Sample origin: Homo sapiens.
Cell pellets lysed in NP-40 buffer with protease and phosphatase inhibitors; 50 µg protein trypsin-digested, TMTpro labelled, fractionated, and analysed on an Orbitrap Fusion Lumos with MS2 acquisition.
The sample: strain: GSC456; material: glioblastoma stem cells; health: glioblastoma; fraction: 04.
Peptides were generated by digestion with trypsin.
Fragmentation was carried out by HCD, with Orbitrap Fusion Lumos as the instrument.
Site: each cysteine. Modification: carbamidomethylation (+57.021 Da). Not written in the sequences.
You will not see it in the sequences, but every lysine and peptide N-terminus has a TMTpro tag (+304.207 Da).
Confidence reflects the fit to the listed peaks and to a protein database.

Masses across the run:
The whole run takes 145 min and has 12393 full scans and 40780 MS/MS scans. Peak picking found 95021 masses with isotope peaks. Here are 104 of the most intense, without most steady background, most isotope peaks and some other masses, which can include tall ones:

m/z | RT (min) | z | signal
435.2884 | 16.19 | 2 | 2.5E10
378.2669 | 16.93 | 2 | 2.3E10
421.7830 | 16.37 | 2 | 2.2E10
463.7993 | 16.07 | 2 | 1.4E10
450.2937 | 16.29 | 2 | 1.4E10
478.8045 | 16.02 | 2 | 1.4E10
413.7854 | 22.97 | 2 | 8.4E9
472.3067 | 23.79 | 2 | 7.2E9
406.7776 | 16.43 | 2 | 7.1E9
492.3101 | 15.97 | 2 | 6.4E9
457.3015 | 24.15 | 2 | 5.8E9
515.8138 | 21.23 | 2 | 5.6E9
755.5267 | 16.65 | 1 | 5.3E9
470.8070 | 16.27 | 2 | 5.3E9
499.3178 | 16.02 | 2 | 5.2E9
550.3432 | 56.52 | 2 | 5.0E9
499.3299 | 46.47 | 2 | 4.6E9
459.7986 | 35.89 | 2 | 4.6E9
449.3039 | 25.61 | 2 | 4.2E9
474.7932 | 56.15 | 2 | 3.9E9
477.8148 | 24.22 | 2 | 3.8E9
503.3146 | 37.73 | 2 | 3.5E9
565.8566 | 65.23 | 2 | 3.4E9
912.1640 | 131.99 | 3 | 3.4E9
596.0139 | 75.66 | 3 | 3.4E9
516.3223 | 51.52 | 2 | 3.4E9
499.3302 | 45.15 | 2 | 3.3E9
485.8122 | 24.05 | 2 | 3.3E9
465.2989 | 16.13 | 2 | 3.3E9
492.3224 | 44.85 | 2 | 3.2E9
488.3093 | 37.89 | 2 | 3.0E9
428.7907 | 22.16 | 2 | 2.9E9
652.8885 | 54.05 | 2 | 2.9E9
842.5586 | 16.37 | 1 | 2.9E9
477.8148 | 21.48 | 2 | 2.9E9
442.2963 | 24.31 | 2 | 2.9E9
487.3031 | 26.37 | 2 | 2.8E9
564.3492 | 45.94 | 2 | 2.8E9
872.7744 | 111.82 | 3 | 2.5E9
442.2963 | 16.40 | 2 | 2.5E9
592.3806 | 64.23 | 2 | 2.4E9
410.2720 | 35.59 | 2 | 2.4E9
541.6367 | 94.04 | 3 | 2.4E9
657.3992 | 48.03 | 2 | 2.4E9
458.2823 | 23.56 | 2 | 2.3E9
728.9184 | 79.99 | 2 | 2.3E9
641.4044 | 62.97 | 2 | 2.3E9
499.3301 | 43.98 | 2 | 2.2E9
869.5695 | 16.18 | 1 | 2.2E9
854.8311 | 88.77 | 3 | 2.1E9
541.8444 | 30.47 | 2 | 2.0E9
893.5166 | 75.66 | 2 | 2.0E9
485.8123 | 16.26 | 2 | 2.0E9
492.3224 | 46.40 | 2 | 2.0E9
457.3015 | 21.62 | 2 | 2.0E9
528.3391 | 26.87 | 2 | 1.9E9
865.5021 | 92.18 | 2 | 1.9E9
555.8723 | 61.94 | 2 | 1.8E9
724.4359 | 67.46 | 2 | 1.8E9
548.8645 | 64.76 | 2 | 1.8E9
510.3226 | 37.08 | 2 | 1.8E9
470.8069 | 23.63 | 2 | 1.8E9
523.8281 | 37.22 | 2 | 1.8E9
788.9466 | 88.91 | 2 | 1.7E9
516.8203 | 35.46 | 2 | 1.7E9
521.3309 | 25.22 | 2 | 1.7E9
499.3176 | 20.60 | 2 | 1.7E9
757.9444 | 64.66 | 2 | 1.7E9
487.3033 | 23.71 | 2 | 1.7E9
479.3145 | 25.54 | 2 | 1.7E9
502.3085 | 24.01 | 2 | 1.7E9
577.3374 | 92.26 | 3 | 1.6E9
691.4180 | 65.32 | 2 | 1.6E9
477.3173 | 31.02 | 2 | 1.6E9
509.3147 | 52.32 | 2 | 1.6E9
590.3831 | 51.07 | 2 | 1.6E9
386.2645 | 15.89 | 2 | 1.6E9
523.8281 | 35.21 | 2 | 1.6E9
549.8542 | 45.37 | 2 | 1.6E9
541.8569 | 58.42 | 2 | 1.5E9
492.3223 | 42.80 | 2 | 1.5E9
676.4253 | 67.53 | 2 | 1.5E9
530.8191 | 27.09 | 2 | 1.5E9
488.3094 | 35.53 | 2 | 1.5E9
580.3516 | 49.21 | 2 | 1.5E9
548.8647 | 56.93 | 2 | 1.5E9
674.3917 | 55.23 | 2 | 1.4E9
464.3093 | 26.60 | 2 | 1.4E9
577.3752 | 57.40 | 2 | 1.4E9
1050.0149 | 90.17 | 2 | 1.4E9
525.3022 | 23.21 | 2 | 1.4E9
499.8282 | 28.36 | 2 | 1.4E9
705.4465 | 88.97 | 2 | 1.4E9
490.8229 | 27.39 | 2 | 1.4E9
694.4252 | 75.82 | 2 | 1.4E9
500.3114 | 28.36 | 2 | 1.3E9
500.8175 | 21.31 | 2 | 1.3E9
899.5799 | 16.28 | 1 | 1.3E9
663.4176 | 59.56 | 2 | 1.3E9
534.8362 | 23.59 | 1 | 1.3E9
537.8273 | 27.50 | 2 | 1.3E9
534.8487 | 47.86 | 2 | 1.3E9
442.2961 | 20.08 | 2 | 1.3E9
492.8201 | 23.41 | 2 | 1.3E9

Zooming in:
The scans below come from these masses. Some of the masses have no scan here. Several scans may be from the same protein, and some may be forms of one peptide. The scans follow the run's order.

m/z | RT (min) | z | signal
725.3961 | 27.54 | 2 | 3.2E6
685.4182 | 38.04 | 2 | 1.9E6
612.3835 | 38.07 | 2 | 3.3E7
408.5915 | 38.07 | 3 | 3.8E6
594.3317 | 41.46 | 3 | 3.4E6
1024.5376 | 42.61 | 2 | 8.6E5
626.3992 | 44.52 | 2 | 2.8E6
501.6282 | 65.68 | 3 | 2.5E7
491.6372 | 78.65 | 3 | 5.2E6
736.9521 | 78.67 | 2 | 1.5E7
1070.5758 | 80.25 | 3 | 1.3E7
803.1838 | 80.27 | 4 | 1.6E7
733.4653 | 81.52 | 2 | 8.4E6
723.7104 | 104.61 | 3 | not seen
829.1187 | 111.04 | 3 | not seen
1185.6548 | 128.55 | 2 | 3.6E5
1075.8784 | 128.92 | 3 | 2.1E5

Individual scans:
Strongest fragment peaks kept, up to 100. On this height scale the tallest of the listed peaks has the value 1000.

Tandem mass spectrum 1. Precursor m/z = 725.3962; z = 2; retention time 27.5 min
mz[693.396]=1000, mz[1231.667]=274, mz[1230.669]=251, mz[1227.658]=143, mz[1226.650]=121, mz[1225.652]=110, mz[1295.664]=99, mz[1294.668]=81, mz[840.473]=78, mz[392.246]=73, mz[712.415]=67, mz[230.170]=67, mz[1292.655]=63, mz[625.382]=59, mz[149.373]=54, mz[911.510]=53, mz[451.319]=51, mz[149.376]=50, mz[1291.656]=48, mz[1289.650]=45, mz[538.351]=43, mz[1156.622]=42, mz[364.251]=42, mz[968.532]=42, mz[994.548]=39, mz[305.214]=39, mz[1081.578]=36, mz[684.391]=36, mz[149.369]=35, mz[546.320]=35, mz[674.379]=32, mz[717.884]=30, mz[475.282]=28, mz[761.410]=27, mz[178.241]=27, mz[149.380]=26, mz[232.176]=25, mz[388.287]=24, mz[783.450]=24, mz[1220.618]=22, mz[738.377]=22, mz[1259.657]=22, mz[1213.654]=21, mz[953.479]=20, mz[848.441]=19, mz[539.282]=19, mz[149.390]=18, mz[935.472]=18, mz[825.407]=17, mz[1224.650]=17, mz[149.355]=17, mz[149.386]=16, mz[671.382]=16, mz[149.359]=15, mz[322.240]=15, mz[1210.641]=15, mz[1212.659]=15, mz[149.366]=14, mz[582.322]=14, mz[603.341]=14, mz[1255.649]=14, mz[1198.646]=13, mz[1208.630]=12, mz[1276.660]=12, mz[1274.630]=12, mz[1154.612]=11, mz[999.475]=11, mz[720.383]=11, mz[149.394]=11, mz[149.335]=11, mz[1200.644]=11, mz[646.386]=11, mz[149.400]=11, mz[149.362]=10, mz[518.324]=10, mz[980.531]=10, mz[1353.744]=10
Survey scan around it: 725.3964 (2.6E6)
Rank 1: SM[+15.9949]AGASSSK
Est. probability: 0.90
From: Treacle protein (TCOF1, Q13428)
Matched peaks: intact tag = 305.21, a1 = 364.25, b1 = 392.25, y1 = 451.32, b2-CH4SO = 475.28, y2 = 538.35, b2 = 539.28, b3-CH4SO = 546.32, a3 = 582.32, b4-CH4SO = 603.34, y3 = 625.38, b5-CH4SO = 674.38, precursor-CH4SO²⁺ = 693.40, y4 = 712.42, b5 = 738.38, b6-CH4SO = 761.41, y5 = 783.45, b6 = 825.41, y6 = 840.47, b7-CH4SO = 848.44, y7 = 911.51, b8-CH4SO = 935.47, y8-CH4SO = 994.55, b8 = 999.48

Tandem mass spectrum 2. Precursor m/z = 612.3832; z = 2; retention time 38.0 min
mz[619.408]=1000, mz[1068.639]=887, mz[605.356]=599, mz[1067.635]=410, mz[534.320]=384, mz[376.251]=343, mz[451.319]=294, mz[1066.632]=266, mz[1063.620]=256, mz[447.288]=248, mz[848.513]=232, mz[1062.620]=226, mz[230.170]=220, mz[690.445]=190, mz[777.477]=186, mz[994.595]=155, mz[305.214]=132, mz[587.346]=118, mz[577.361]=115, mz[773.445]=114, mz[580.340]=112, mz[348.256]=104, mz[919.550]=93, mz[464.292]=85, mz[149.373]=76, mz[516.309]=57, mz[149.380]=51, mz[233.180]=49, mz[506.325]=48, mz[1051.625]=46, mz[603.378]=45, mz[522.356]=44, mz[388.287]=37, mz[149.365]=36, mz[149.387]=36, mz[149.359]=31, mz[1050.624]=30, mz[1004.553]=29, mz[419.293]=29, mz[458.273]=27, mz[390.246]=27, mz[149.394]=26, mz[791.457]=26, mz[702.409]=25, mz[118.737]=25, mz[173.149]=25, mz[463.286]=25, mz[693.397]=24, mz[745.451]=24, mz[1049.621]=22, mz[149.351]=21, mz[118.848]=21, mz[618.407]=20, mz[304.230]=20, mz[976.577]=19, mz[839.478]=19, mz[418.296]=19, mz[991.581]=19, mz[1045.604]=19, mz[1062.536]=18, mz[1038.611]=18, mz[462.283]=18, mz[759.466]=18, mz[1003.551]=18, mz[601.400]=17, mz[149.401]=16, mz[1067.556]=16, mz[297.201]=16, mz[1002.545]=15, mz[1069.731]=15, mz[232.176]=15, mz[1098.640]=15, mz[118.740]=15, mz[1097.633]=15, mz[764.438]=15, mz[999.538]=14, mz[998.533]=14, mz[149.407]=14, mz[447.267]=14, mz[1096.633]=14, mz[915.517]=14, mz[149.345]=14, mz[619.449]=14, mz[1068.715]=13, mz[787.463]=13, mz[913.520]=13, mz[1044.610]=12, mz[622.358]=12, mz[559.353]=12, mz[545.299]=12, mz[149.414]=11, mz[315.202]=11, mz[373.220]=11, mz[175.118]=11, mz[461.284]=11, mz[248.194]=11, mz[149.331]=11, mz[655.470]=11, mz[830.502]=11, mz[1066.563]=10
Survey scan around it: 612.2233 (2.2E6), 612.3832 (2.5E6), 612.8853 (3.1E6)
Rank 1: AASAPAK
Est. probability: 0.99
From: Treacle protein (TCOF1, Q13428)
Matched peaks: intact tag = 305.21, a1 = 348.26, b1 = 376.25, a2 = 419.29, b2 = 447.29, y1 = 451.32, a3 = 506.33, b3-H2O = 516.31, y2 = 522.36, b3 = 534.32, a4 = 577.36, b4-H2O = 587.35, y3-H2O = 601.40, precursor-H2O²⁺ = 603.38, b4 = 605.36, y3 = 619.41, y4 = 690.45, b5 = 702.41, a6 = 745.45, y5-H2O = 759.47, b6 = 773.45, y5 = 777.48, y6-H2O = 830.50, y6 = 848.51

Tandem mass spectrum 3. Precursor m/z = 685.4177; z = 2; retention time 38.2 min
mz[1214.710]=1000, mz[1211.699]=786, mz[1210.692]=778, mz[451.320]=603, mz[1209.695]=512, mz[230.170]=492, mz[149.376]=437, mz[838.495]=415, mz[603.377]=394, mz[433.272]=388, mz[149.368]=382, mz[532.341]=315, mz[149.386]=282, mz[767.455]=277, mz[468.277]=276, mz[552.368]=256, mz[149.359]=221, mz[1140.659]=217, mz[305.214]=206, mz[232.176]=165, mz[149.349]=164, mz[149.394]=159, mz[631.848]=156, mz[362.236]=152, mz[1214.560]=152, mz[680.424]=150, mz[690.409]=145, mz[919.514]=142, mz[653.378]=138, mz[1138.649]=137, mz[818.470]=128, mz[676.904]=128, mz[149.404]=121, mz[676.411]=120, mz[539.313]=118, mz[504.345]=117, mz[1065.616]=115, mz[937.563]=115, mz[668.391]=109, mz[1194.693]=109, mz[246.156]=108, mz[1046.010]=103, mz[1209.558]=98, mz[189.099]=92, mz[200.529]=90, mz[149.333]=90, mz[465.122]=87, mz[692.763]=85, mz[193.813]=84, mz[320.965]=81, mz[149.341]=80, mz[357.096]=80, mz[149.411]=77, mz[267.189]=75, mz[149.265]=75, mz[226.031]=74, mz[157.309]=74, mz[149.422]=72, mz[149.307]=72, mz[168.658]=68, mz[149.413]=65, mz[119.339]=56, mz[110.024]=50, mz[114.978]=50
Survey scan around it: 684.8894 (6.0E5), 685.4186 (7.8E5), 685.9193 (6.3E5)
Rank 1: GAVASQTK
Est. probability: 0.99
From: Treacle protein (TCOF1, Q13428)
Matched peaks: intact tag = 305.21, b1 = 362.24, b2 = 433.27, y1 = 451.32, a3 = 504.35, b3 = 532.34, y2 = 552.37, b4 = 603.38, precursor-H2O²⁺ = 676.41, precursor-NH3²⁺ = 676.90, y3 = 680.42, b5 = 690.41, y4 = 767.46, b6 = 818.47, y5 = 838.50, b7 = 919.51, y6 = 937.56

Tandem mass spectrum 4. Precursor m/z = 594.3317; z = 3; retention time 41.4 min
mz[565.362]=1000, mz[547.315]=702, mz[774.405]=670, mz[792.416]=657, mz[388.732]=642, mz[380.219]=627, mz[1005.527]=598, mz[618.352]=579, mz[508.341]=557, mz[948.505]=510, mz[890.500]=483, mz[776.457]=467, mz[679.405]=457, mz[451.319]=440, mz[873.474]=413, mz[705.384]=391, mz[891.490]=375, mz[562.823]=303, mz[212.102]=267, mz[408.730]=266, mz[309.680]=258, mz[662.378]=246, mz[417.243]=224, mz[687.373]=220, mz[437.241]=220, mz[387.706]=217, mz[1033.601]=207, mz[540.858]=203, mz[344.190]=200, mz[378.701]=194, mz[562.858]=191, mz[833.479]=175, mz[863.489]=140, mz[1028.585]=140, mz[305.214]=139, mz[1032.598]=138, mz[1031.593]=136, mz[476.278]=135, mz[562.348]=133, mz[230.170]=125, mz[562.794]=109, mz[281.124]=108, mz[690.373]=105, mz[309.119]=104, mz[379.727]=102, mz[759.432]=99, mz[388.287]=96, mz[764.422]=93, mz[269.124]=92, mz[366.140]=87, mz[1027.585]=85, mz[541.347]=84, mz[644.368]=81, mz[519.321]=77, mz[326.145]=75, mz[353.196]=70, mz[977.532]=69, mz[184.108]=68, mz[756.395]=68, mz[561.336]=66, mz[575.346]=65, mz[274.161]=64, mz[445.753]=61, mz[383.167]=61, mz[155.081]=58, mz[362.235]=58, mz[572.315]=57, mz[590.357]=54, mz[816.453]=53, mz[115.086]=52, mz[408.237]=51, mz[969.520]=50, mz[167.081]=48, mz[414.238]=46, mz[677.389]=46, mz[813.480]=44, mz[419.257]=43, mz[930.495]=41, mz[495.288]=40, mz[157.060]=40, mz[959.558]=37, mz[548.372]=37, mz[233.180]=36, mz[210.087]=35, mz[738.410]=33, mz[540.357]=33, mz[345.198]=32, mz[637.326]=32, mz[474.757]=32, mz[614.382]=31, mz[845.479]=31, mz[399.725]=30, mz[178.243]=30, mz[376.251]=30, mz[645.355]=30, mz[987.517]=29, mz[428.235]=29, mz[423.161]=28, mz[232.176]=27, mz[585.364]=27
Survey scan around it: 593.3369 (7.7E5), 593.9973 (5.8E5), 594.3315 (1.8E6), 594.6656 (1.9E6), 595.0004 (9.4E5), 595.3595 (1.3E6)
Rank 1: GGGAASSVGGPNGGK
Est. probability: 0.99
From: Atrophin-1 (ATN1, P54259)
Matched peaks: int. GP = 155.08, int. PN-CO = 184.11, int. PN = 212.10, int. GPN = 269.12, intact tag = 305.21, int. GGPN = 326.15, b1 = 362.24, y5-NH3²⁺ = 380.22, y5²⁺ = 388.73, y6-NH3²⁺ = 408.73, y6²⁺ = 417.24, b2 = 419.26, y7-NH3²⁺ = 437.24, y7²⁺ = 445.75, y1 = 451.32, b3 = 476.28, y8²⁺ = 495.29, y2 = 508.34, a4 = 519.32, b4 = 547.32, y3 = 565.36, a5 = 590.36, b5 = 618.35, y4-NH3 = 662.38, a6 = 677.39, y4 = 679.41, b6-H2O = 687.37, b6 = 705.38, y5-NH3 = 759.43, a7 = 764.42, b7-H2O = 774.41, y5 = 776.46, b7 = 792.42, y6-NH3 = 816.45, y6 = 833.48, a8 = 863.49, b8-H2O = 873.47, y7 = 890.50, b8 = 891.49, b9-H2O = 930.50, b9 = 948.51, a10 = 977.53, b10-H2O = 987.52, b10 = 1005.53

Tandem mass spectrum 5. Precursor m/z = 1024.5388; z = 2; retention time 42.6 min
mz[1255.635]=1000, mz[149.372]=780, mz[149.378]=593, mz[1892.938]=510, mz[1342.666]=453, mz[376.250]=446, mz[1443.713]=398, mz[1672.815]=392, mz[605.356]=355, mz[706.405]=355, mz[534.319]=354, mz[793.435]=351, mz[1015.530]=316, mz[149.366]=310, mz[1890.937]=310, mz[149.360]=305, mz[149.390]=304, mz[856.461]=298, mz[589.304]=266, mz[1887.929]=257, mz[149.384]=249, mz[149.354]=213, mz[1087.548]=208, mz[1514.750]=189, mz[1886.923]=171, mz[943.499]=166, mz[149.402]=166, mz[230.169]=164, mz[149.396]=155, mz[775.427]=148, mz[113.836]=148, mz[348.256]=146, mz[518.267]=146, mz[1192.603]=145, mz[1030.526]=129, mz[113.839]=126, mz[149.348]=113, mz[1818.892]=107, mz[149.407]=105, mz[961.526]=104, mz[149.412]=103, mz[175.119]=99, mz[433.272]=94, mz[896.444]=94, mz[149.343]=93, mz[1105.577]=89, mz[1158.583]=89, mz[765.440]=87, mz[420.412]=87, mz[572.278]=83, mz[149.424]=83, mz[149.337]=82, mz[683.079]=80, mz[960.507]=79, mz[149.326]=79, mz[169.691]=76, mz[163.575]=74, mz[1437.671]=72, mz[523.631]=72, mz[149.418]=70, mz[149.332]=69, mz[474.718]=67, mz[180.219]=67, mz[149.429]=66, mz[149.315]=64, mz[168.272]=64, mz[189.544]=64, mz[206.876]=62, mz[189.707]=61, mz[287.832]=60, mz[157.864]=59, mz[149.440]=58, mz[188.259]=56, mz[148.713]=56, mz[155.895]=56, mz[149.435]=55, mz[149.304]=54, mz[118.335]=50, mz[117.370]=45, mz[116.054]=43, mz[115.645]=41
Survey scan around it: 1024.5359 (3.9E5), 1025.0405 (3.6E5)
Rank 1: AGTATSPAGSSPAVAGGTQR
Est. probability: 0.99
From: Treacle protein (TCOF1, Q13428)
Matched peaks: y1 = 175.12, a1 = 348.26, b1 = 376.25, b2 = 433.27, y5 = 518.27, b3 = 534.32, y6-NH3 = 572.28, y6 = 589.30, b4 = 605.36, b5 = 706.41, a6 = 765.44, b6-H2O = 775.43, b6 = 793.44, y9 = 856.46, y10 = 943.50, b8 = 961.53, precursor-H2O²⁺ = 1015.53, y11 = 1030.53, y12 = 1087.55, b10 = 1105.58, y13 = 1158.58, b11 = 1192.60, y14 = 1255.64, y15 = 1342.67, y16 = 1443.71, y17 = 1514.75, y19 = 1672.82

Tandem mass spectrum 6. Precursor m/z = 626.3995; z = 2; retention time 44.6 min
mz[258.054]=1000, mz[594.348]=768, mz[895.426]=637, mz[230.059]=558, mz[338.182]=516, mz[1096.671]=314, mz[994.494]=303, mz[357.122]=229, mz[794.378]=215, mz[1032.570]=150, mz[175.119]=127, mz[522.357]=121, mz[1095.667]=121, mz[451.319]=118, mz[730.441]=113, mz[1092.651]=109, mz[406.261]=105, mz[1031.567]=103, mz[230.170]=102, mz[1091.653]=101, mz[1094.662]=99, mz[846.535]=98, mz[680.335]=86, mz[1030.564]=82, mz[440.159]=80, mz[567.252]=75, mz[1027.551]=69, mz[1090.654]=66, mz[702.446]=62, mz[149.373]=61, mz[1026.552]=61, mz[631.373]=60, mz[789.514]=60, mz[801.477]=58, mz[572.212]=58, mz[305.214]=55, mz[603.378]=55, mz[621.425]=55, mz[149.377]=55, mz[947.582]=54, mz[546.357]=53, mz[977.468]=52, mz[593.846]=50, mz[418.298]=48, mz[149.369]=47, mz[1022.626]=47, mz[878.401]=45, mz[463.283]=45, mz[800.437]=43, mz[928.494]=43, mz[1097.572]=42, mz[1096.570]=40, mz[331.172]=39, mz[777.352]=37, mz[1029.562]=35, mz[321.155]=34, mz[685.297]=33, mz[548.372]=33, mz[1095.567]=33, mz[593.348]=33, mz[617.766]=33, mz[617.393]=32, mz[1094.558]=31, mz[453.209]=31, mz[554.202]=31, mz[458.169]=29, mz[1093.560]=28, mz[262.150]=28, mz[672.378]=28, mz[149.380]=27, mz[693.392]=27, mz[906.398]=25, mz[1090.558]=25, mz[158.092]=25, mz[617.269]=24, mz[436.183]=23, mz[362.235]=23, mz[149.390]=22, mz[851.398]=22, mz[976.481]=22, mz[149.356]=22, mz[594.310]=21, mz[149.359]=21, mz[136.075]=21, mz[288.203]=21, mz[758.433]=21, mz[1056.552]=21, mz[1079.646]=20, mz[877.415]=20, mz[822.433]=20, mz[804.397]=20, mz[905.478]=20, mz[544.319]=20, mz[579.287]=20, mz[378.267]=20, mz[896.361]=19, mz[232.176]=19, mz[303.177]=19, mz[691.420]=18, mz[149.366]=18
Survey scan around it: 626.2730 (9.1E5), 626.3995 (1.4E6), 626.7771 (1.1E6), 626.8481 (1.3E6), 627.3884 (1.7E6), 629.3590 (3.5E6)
Rank 1: TGPAVAK
Est. probability: 0.90
From: Treacle protein (TCOF1, Q13428)
Matched peaks: intact tag = 305.21, a1 = 378.27, b1 = 406.26, y1 = 451.32, b2 = 463.28, y2 = 522.36, a4 = 603.38, precursor-H2O²⁺ = 617.39, y3 = 621.43, b4 = 631.37, a5 = 702.45, b5 = 730.44, y5 = 789.51, b6 = 801.48, y6 = 846.54
Probable second peptide in the scan: LQM[+15.9949]EQQQQLQQR/3 at m/z 626.67, with y1 = 175.12, y2 = 303.18, y4 = 544.32, b2 = 546.36, y5 = 672.38, b3 = 693.39, y6 = 800.44, b4 = 822.43, y7 = 928.49, y8 = 1056.55

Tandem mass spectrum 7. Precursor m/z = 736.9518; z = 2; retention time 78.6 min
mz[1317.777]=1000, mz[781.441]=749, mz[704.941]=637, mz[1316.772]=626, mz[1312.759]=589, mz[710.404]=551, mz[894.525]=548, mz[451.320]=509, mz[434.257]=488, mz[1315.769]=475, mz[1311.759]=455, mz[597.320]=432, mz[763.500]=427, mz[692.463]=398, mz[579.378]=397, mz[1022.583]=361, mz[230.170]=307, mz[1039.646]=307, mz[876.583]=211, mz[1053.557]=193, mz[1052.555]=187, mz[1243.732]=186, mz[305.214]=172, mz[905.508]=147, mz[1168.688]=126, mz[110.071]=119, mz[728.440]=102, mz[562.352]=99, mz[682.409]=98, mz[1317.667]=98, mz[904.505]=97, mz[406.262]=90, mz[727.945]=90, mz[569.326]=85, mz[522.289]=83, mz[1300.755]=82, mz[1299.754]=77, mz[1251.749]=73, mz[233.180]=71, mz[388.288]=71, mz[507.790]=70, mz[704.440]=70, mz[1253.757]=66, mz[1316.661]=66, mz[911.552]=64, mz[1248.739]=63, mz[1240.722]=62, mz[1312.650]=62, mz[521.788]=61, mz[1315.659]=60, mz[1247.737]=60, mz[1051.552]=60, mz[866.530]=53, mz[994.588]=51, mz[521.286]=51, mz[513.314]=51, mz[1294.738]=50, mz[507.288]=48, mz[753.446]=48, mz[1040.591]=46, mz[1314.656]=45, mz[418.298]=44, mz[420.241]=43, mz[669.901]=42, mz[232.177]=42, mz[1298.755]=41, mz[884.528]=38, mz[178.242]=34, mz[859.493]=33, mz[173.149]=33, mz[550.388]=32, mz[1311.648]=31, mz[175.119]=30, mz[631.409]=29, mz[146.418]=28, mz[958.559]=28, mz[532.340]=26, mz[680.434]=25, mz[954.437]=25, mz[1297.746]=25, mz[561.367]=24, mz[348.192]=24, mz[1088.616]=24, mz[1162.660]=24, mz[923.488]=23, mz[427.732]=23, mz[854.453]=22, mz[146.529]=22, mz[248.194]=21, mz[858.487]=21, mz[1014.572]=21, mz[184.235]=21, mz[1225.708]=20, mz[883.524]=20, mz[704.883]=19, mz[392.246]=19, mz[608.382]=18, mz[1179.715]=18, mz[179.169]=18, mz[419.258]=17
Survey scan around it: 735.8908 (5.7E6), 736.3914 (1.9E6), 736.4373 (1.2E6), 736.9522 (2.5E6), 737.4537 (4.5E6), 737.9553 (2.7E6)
Rank 1: EYLALQK
Est. probability: 0.99
From: La-related protein 7 (LARP7, Q4G0J3)
Matched peaks: intact tag = 305.21, int. YLA = 348.19, a1 = 406.26, b1 = 434.26, y1 = 451.32, y2-H2O = 561.37, y2-NH3 = 562.35, a2 = 569.33, y2 = 579.38, b2 = 597.32, a3 = 682.41, y3 = 692.46, b3 = 710.40, precursor-H2O²⁺ = 727.95, precursor-NH3²⁺ = 728.44, a4 = 753.45, y4 = 763.50, b4 = 781.44, a5 = 866.53, y5 = 876.58, b5 = 894.53, a6 = 994.59, b6 = 1022.58, y6 = 1039.65

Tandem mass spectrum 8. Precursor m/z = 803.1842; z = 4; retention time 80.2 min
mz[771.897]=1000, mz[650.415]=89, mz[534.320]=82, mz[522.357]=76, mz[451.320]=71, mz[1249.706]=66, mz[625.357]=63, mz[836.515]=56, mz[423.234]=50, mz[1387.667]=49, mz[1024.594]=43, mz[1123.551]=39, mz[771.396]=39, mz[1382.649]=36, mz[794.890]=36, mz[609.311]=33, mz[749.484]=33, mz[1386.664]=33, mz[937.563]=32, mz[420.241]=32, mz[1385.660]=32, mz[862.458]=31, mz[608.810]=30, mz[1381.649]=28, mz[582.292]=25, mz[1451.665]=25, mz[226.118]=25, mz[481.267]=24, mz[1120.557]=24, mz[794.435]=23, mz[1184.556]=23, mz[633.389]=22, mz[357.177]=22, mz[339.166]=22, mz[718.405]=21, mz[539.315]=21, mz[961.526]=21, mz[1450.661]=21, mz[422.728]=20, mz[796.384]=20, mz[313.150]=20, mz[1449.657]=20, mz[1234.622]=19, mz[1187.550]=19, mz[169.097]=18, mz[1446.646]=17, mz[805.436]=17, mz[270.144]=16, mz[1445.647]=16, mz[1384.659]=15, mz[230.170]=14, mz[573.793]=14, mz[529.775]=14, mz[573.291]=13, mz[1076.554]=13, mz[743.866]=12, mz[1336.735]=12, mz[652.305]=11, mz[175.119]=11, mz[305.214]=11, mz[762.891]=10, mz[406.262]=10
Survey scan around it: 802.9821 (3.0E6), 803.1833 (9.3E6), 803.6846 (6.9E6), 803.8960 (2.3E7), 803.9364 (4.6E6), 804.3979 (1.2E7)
Rank 1: TQPSSGVDSAVGTLPATSPQSTSVQAK
Est. probability: 0.99
From: Treacle protein (TCOF1, Q13428)
Matched peaks: int. PAT = 270.14, intact tag = 305.21, int. QPS = 313.15, int. PATS = 357.18, b1 = 406.26, y1 = 451.32, y2 = 522.36, b2 = 534.32, y9²⁺ = 625.36, y3-NH3 = 633.39, y3 = 650.42, b4 = 718.41, y4 = 749.48, y13-H2O²⁺ = 794.44, b5 = 805.44, y5 = 836.52, b6 = 862.46, y6 = 937.56, b7 = 961.53, y7 = 1024.59, b8 = 1076.55, b10 = 1234.62, y9 = 1249.71, y10 = 1336.74
Probable second peptide in the scan: DFM[+15.9949]IQGGDFTR/2 at m/z 803.90, with y1 = 175.12, y3 = 423.23, y6 = 652.31, b8 = 1184.56, y10 = 1187.55

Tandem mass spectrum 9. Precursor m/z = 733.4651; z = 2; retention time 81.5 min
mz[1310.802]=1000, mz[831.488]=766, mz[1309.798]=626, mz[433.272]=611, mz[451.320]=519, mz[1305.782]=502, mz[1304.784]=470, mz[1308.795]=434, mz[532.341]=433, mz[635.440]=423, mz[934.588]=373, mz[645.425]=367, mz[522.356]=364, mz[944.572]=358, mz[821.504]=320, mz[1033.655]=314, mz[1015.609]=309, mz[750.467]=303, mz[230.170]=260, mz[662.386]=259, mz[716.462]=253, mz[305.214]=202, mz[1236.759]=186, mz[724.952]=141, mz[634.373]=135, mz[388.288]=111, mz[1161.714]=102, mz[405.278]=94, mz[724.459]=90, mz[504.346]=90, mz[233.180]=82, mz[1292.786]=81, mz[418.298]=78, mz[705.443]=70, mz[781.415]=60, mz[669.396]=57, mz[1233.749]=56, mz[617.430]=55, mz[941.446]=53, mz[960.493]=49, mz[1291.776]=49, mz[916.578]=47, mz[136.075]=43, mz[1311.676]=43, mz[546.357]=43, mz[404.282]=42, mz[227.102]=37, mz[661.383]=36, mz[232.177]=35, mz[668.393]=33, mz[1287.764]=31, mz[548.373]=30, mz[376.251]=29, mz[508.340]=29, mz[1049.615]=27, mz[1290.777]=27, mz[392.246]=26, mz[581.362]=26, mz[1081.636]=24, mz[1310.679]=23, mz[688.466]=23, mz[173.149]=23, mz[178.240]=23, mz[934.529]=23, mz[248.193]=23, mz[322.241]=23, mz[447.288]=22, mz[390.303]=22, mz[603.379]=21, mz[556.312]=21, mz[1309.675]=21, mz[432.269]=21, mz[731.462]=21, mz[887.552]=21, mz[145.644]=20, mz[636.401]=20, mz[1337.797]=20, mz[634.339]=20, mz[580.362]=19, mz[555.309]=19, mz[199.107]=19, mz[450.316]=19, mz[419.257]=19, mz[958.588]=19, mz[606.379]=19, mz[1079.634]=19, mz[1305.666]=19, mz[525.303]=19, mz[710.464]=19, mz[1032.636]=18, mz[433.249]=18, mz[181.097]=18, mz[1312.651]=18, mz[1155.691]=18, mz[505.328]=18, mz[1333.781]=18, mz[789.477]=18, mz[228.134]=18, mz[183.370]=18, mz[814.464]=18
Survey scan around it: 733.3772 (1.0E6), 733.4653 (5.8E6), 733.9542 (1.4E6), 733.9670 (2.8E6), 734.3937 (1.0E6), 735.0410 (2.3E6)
Rank 1: QVLADIAK
Est. probability: 0.99
From: La-related protein 7 (LARP7, Q4G0J3)
Matched peaks: intact tag = 305.21, a1 = 405.28, b1 = 433.27, y1 = 451.32, a2 = 504.35, y2-NH3 = 505.33, y2 = 522.36, b2 = 532.34, a3 = 617.43, y3 = 635.44, b3 = 645.43, a4 = 688.47, b4 = 716.46, precursor-H2O²⁺ = 724.46, precursor-NH3²⁺ = 724.95, y4 = 750.47, b5-NH3 = 814.46, y5 = 821.50, b5 = 831.49, y6-H2O = 916.58, y6 = 934.59, b6 = 944.57, b7 = 1015.61, y7 = 1033.66

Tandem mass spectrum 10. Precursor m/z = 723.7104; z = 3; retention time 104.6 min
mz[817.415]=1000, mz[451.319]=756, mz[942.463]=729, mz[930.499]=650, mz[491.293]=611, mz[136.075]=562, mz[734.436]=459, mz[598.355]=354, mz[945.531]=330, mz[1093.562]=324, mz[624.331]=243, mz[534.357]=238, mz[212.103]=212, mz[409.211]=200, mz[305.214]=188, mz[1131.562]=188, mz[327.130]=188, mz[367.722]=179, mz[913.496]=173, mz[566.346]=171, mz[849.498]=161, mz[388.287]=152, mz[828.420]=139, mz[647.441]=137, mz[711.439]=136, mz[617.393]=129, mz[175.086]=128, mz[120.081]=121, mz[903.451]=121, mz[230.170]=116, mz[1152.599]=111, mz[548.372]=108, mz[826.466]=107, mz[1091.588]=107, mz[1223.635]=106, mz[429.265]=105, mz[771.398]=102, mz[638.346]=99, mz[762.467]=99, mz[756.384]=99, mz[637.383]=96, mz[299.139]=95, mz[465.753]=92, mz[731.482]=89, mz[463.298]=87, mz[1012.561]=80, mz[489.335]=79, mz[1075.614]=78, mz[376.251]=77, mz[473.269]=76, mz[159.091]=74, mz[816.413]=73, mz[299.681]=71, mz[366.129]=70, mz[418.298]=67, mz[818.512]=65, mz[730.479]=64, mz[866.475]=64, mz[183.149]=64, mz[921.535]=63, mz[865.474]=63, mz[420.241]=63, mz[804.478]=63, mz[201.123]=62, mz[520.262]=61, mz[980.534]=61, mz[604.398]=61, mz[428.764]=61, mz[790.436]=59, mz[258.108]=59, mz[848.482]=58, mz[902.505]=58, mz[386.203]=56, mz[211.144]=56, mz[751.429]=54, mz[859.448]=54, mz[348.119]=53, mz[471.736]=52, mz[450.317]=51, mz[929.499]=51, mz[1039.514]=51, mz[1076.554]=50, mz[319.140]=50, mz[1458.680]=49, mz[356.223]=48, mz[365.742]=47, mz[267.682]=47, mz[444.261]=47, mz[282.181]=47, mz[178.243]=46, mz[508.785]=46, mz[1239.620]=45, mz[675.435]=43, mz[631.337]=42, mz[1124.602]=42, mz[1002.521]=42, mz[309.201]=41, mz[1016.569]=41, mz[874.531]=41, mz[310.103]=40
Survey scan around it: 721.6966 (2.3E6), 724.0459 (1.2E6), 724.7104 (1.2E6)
Rank 1: WPNDIYYSDLM[+15.9949]K
Est. probability: 0.99
From: Biotin--protein ligase (HLCS, P50747)
Matched peaks: immonium Y = 136.08, immonium W = 159.09, y2-CH4SO²⁺ = 267.68, y2²⁺ = 299.68, intact tag = 305.21, int. PND = 327.13, int. YSD-H2O = 348.12, y3²⁺ = 356.22, int. YSD = 366.13, y1 = 451.32, a1 = 463.30, b1 = 491.29, y2-CH4SO = 534.36, y2 = 598.36, y3-CH4SO = 647.44, y3 = 711.44, y4-CH4SO = 762.47, b4 = 817.42, y4 = 826.47, y5-CH4SO = 849.50, a5 = 902.51, y5 = 913.50, b5 = 930.50, y6-CH4SO = 1012.56, y6 = 1076.55, b6 = 1093.56, y7 = 1239.62, b9 = 1458.68

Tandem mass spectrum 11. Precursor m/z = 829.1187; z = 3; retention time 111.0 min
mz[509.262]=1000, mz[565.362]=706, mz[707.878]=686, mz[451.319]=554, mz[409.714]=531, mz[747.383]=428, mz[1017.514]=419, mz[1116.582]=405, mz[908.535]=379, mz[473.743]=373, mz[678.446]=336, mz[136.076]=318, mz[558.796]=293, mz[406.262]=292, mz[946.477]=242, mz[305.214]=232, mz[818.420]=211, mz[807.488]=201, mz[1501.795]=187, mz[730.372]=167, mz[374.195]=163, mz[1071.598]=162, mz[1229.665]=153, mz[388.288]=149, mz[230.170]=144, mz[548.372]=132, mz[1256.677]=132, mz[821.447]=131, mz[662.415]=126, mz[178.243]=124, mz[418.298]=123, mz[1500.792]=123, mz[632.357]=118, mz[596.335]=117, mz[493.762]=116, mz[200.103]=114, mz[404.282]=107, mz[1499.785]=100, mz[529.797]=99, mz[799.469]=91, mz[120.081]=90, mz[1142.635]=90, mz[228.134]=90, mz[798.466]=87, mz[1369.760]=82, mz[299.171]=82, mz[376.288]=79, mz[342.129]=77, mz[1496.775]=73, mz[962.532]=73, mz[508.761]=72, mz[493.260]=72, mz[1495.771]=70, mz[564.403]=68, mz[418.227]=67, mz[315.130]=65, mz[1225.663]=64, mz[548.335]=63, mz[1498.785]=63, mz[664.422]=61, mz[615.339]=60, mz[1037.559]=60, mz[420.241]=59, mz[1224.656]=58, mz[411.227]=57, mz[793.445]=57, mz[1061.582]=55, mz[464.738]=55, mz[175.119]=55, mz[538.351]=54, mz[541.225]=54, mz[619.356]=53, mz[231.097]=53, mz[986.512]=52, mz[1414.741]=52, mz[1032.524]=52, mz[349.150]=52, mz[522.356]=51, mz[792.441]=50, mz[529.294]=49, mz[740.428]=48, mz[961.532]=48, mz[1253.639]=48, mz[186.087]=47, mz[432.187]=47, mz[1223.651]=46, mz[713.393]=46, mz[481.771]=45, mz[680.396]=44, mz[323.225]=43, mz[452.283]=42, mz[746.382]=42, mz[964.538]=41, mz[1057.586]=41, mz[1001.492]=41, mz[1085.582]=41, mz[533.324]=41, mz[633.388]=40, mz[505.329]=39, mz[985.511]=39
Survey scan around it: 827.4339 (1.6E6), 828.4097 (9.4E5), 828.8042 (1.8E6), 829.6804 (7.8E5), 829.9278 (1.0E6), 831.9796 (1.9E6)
Rank 1: TPEDAQAVINAYTEINK
Est. probability: 0.99
From: La-related protein 7 (LARP7, Q4G0J3)
Matched peaks: immonium Y = 136.08, int. QAV = 299.17, intact tag = 305.21, int. DAQ = 315.13, int. PED = 342.13, int. NAY = 349.15, b1 = 406.26, y1 = 451.32, int. PEDAQ = 541.23, y2-NH3 = 548.34, y2 = 565.36, b3 = 632.36, y3 = 678.45, b4 = 747.38, y4 = 807.49, b5 = 818.42, y5 = 908.54, b6 = 946.48, b7 = 1017.51, y6 = 1071.60, b8 = 1116.58, y7 = 1142.64, b9 = 1229.67, y8 = 1256.68, y9 = 1369.76, b11 = 1414.74

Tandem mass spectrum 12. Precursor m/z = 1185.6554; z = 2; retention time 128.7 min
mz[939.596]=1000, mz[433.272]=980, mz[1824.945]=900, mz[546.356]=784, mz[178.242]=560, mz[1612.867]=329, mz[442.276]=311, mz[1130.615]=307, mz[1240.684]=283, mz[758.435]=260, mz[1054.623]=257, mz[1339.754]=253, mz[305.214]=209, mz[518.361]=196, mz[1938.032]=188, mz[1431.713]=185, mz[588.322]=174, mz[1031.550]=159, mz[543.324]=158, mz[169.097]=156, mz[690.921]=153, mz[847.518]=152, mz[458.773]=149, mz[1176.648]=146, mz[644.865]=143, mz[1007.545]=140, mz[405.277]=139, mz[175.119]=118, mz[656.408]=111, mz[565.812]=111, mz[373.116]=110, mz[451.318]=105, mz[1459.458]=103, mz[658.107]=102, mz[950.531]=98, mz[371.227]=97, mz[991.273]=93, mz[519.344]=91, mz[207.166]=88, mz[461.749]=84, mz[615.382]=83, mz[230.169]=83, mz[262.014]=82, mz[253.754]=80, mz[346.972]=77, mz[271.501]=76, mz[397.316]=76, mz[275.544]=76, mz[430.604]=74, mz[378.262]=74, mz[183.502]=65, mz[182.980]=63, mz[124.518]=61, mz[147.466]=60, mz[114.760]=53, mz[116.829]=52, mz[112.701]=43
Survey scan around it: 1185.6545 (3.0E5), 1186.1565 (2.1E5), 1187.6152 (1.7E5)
Rank 1: QLPDCIVGEDGLILTPLGR
Est. probability: 0.99
From: Sphingomyelin phosphodiesterase 4 (SMPD4, Q9NXE4)
Matched peaks: y1 = 175.12, intact tag = 305.21, int. PDC = 373.12, a1 = 405.28, b1 = 433.27, y4 = 442.28, a2 = 518.36, y5 = 543.32, b2 = 546.36, y6 = 656.41, b4 = 758.44, y9 = 939.60, b6 = 1031.55, y10 = 1054.62, b7 = 1130.62, precursor-H2O²⁺ = 1176.65, y12 = 1240.68, y13 = 1339.75, b10 = 1431.71, y15 = 1612.87, y17 = 1824.95, y18 = 1938.03

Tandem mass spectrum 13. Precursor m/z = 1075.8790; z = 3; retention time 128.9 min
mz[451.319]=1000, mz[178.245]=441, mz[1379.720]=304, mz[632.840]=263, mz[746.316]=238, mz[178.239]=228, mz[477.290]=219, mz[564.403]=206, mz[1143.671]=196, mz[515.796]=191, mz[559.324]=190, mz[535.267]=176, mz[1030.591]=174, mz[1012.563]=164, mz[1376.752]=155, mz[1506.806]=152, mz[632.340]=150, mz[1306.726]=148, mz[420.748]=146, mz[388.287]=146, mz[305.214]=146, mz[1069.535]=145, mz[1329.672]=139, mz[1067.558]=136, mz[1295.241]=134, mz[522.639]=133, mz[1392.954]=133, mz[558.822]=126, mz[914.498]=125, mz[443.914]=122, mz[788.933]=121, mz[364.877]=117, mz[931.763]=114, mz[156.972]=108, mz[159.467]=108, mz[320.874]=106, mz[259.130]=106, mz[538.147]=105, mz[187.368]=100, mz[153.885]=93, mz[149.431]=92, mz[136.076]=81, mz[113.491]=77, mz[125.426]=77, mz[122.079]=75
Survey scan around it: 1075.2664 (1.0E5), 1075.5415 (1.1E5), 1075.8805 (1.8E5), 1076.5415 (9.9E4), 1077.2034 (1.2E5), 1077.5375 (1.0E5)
Rank 1: no peptide assigned

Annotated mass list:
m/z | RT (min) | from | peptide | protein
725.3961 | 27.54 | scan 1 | SM[+15.9949]AGASSSK | TCOF1
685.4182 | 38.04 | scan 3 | GAVASQTK | TCOF1
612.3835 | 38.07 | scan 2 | AASAPAK | TCOF1
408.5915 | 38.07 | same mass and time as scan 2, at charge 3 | AASAPAK | TCOF1
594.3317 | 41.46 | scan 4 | GGGAASSVGGPNGGK | ATN1
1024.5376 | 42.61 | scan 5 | AGTATSPAGSSPAVAGGTQR | TCOF1
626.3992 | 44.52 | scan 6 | TGPAVAK | TCOF1
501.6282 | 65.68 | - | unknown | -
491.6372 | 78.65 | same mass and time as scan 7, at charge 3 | EYLALQK | LARP7
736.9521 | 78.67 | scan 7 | EYLALQK | LARP7
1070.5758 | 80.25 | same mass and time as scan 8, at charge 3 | TQPSSGVDSAVGTLPATSPQSTSVQAK | TCOF1
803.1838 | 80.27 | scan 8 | TQPSSGVDSAVGTLPATSPQSTSVQAK | TCOF1
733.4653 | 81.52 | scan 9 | QVLADIAK | LARP7
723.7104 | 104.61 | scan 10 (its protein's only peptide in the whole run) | WPNDIYYSDLM[+15.9949]K | HLCS (rests on one peptide)
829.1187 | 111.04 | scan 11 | TPEDAQAVINAYTEINK | LARP7
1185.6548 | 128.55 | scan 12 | QLPDCIVGEDGLILTPLGR | SMPD4
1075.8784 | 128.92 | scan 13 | unknown | -

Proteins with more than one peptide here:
- Scans 1, 2, 3, 5, 6 and 8: 6 peptides of Treacle protein (TCOF1, Q13428). These scans cover residues 302-308, 324-331, 394-400, 669-688, 1036-1044 and 1094-1120 of its 1488 residues.
- Scans 7, 9 and 11: 3 peptides of La-related protein 7 (LARP7, Q4G0J3). These scans cover residues 33-40, 390-396 and 499-515 of its 582 residues.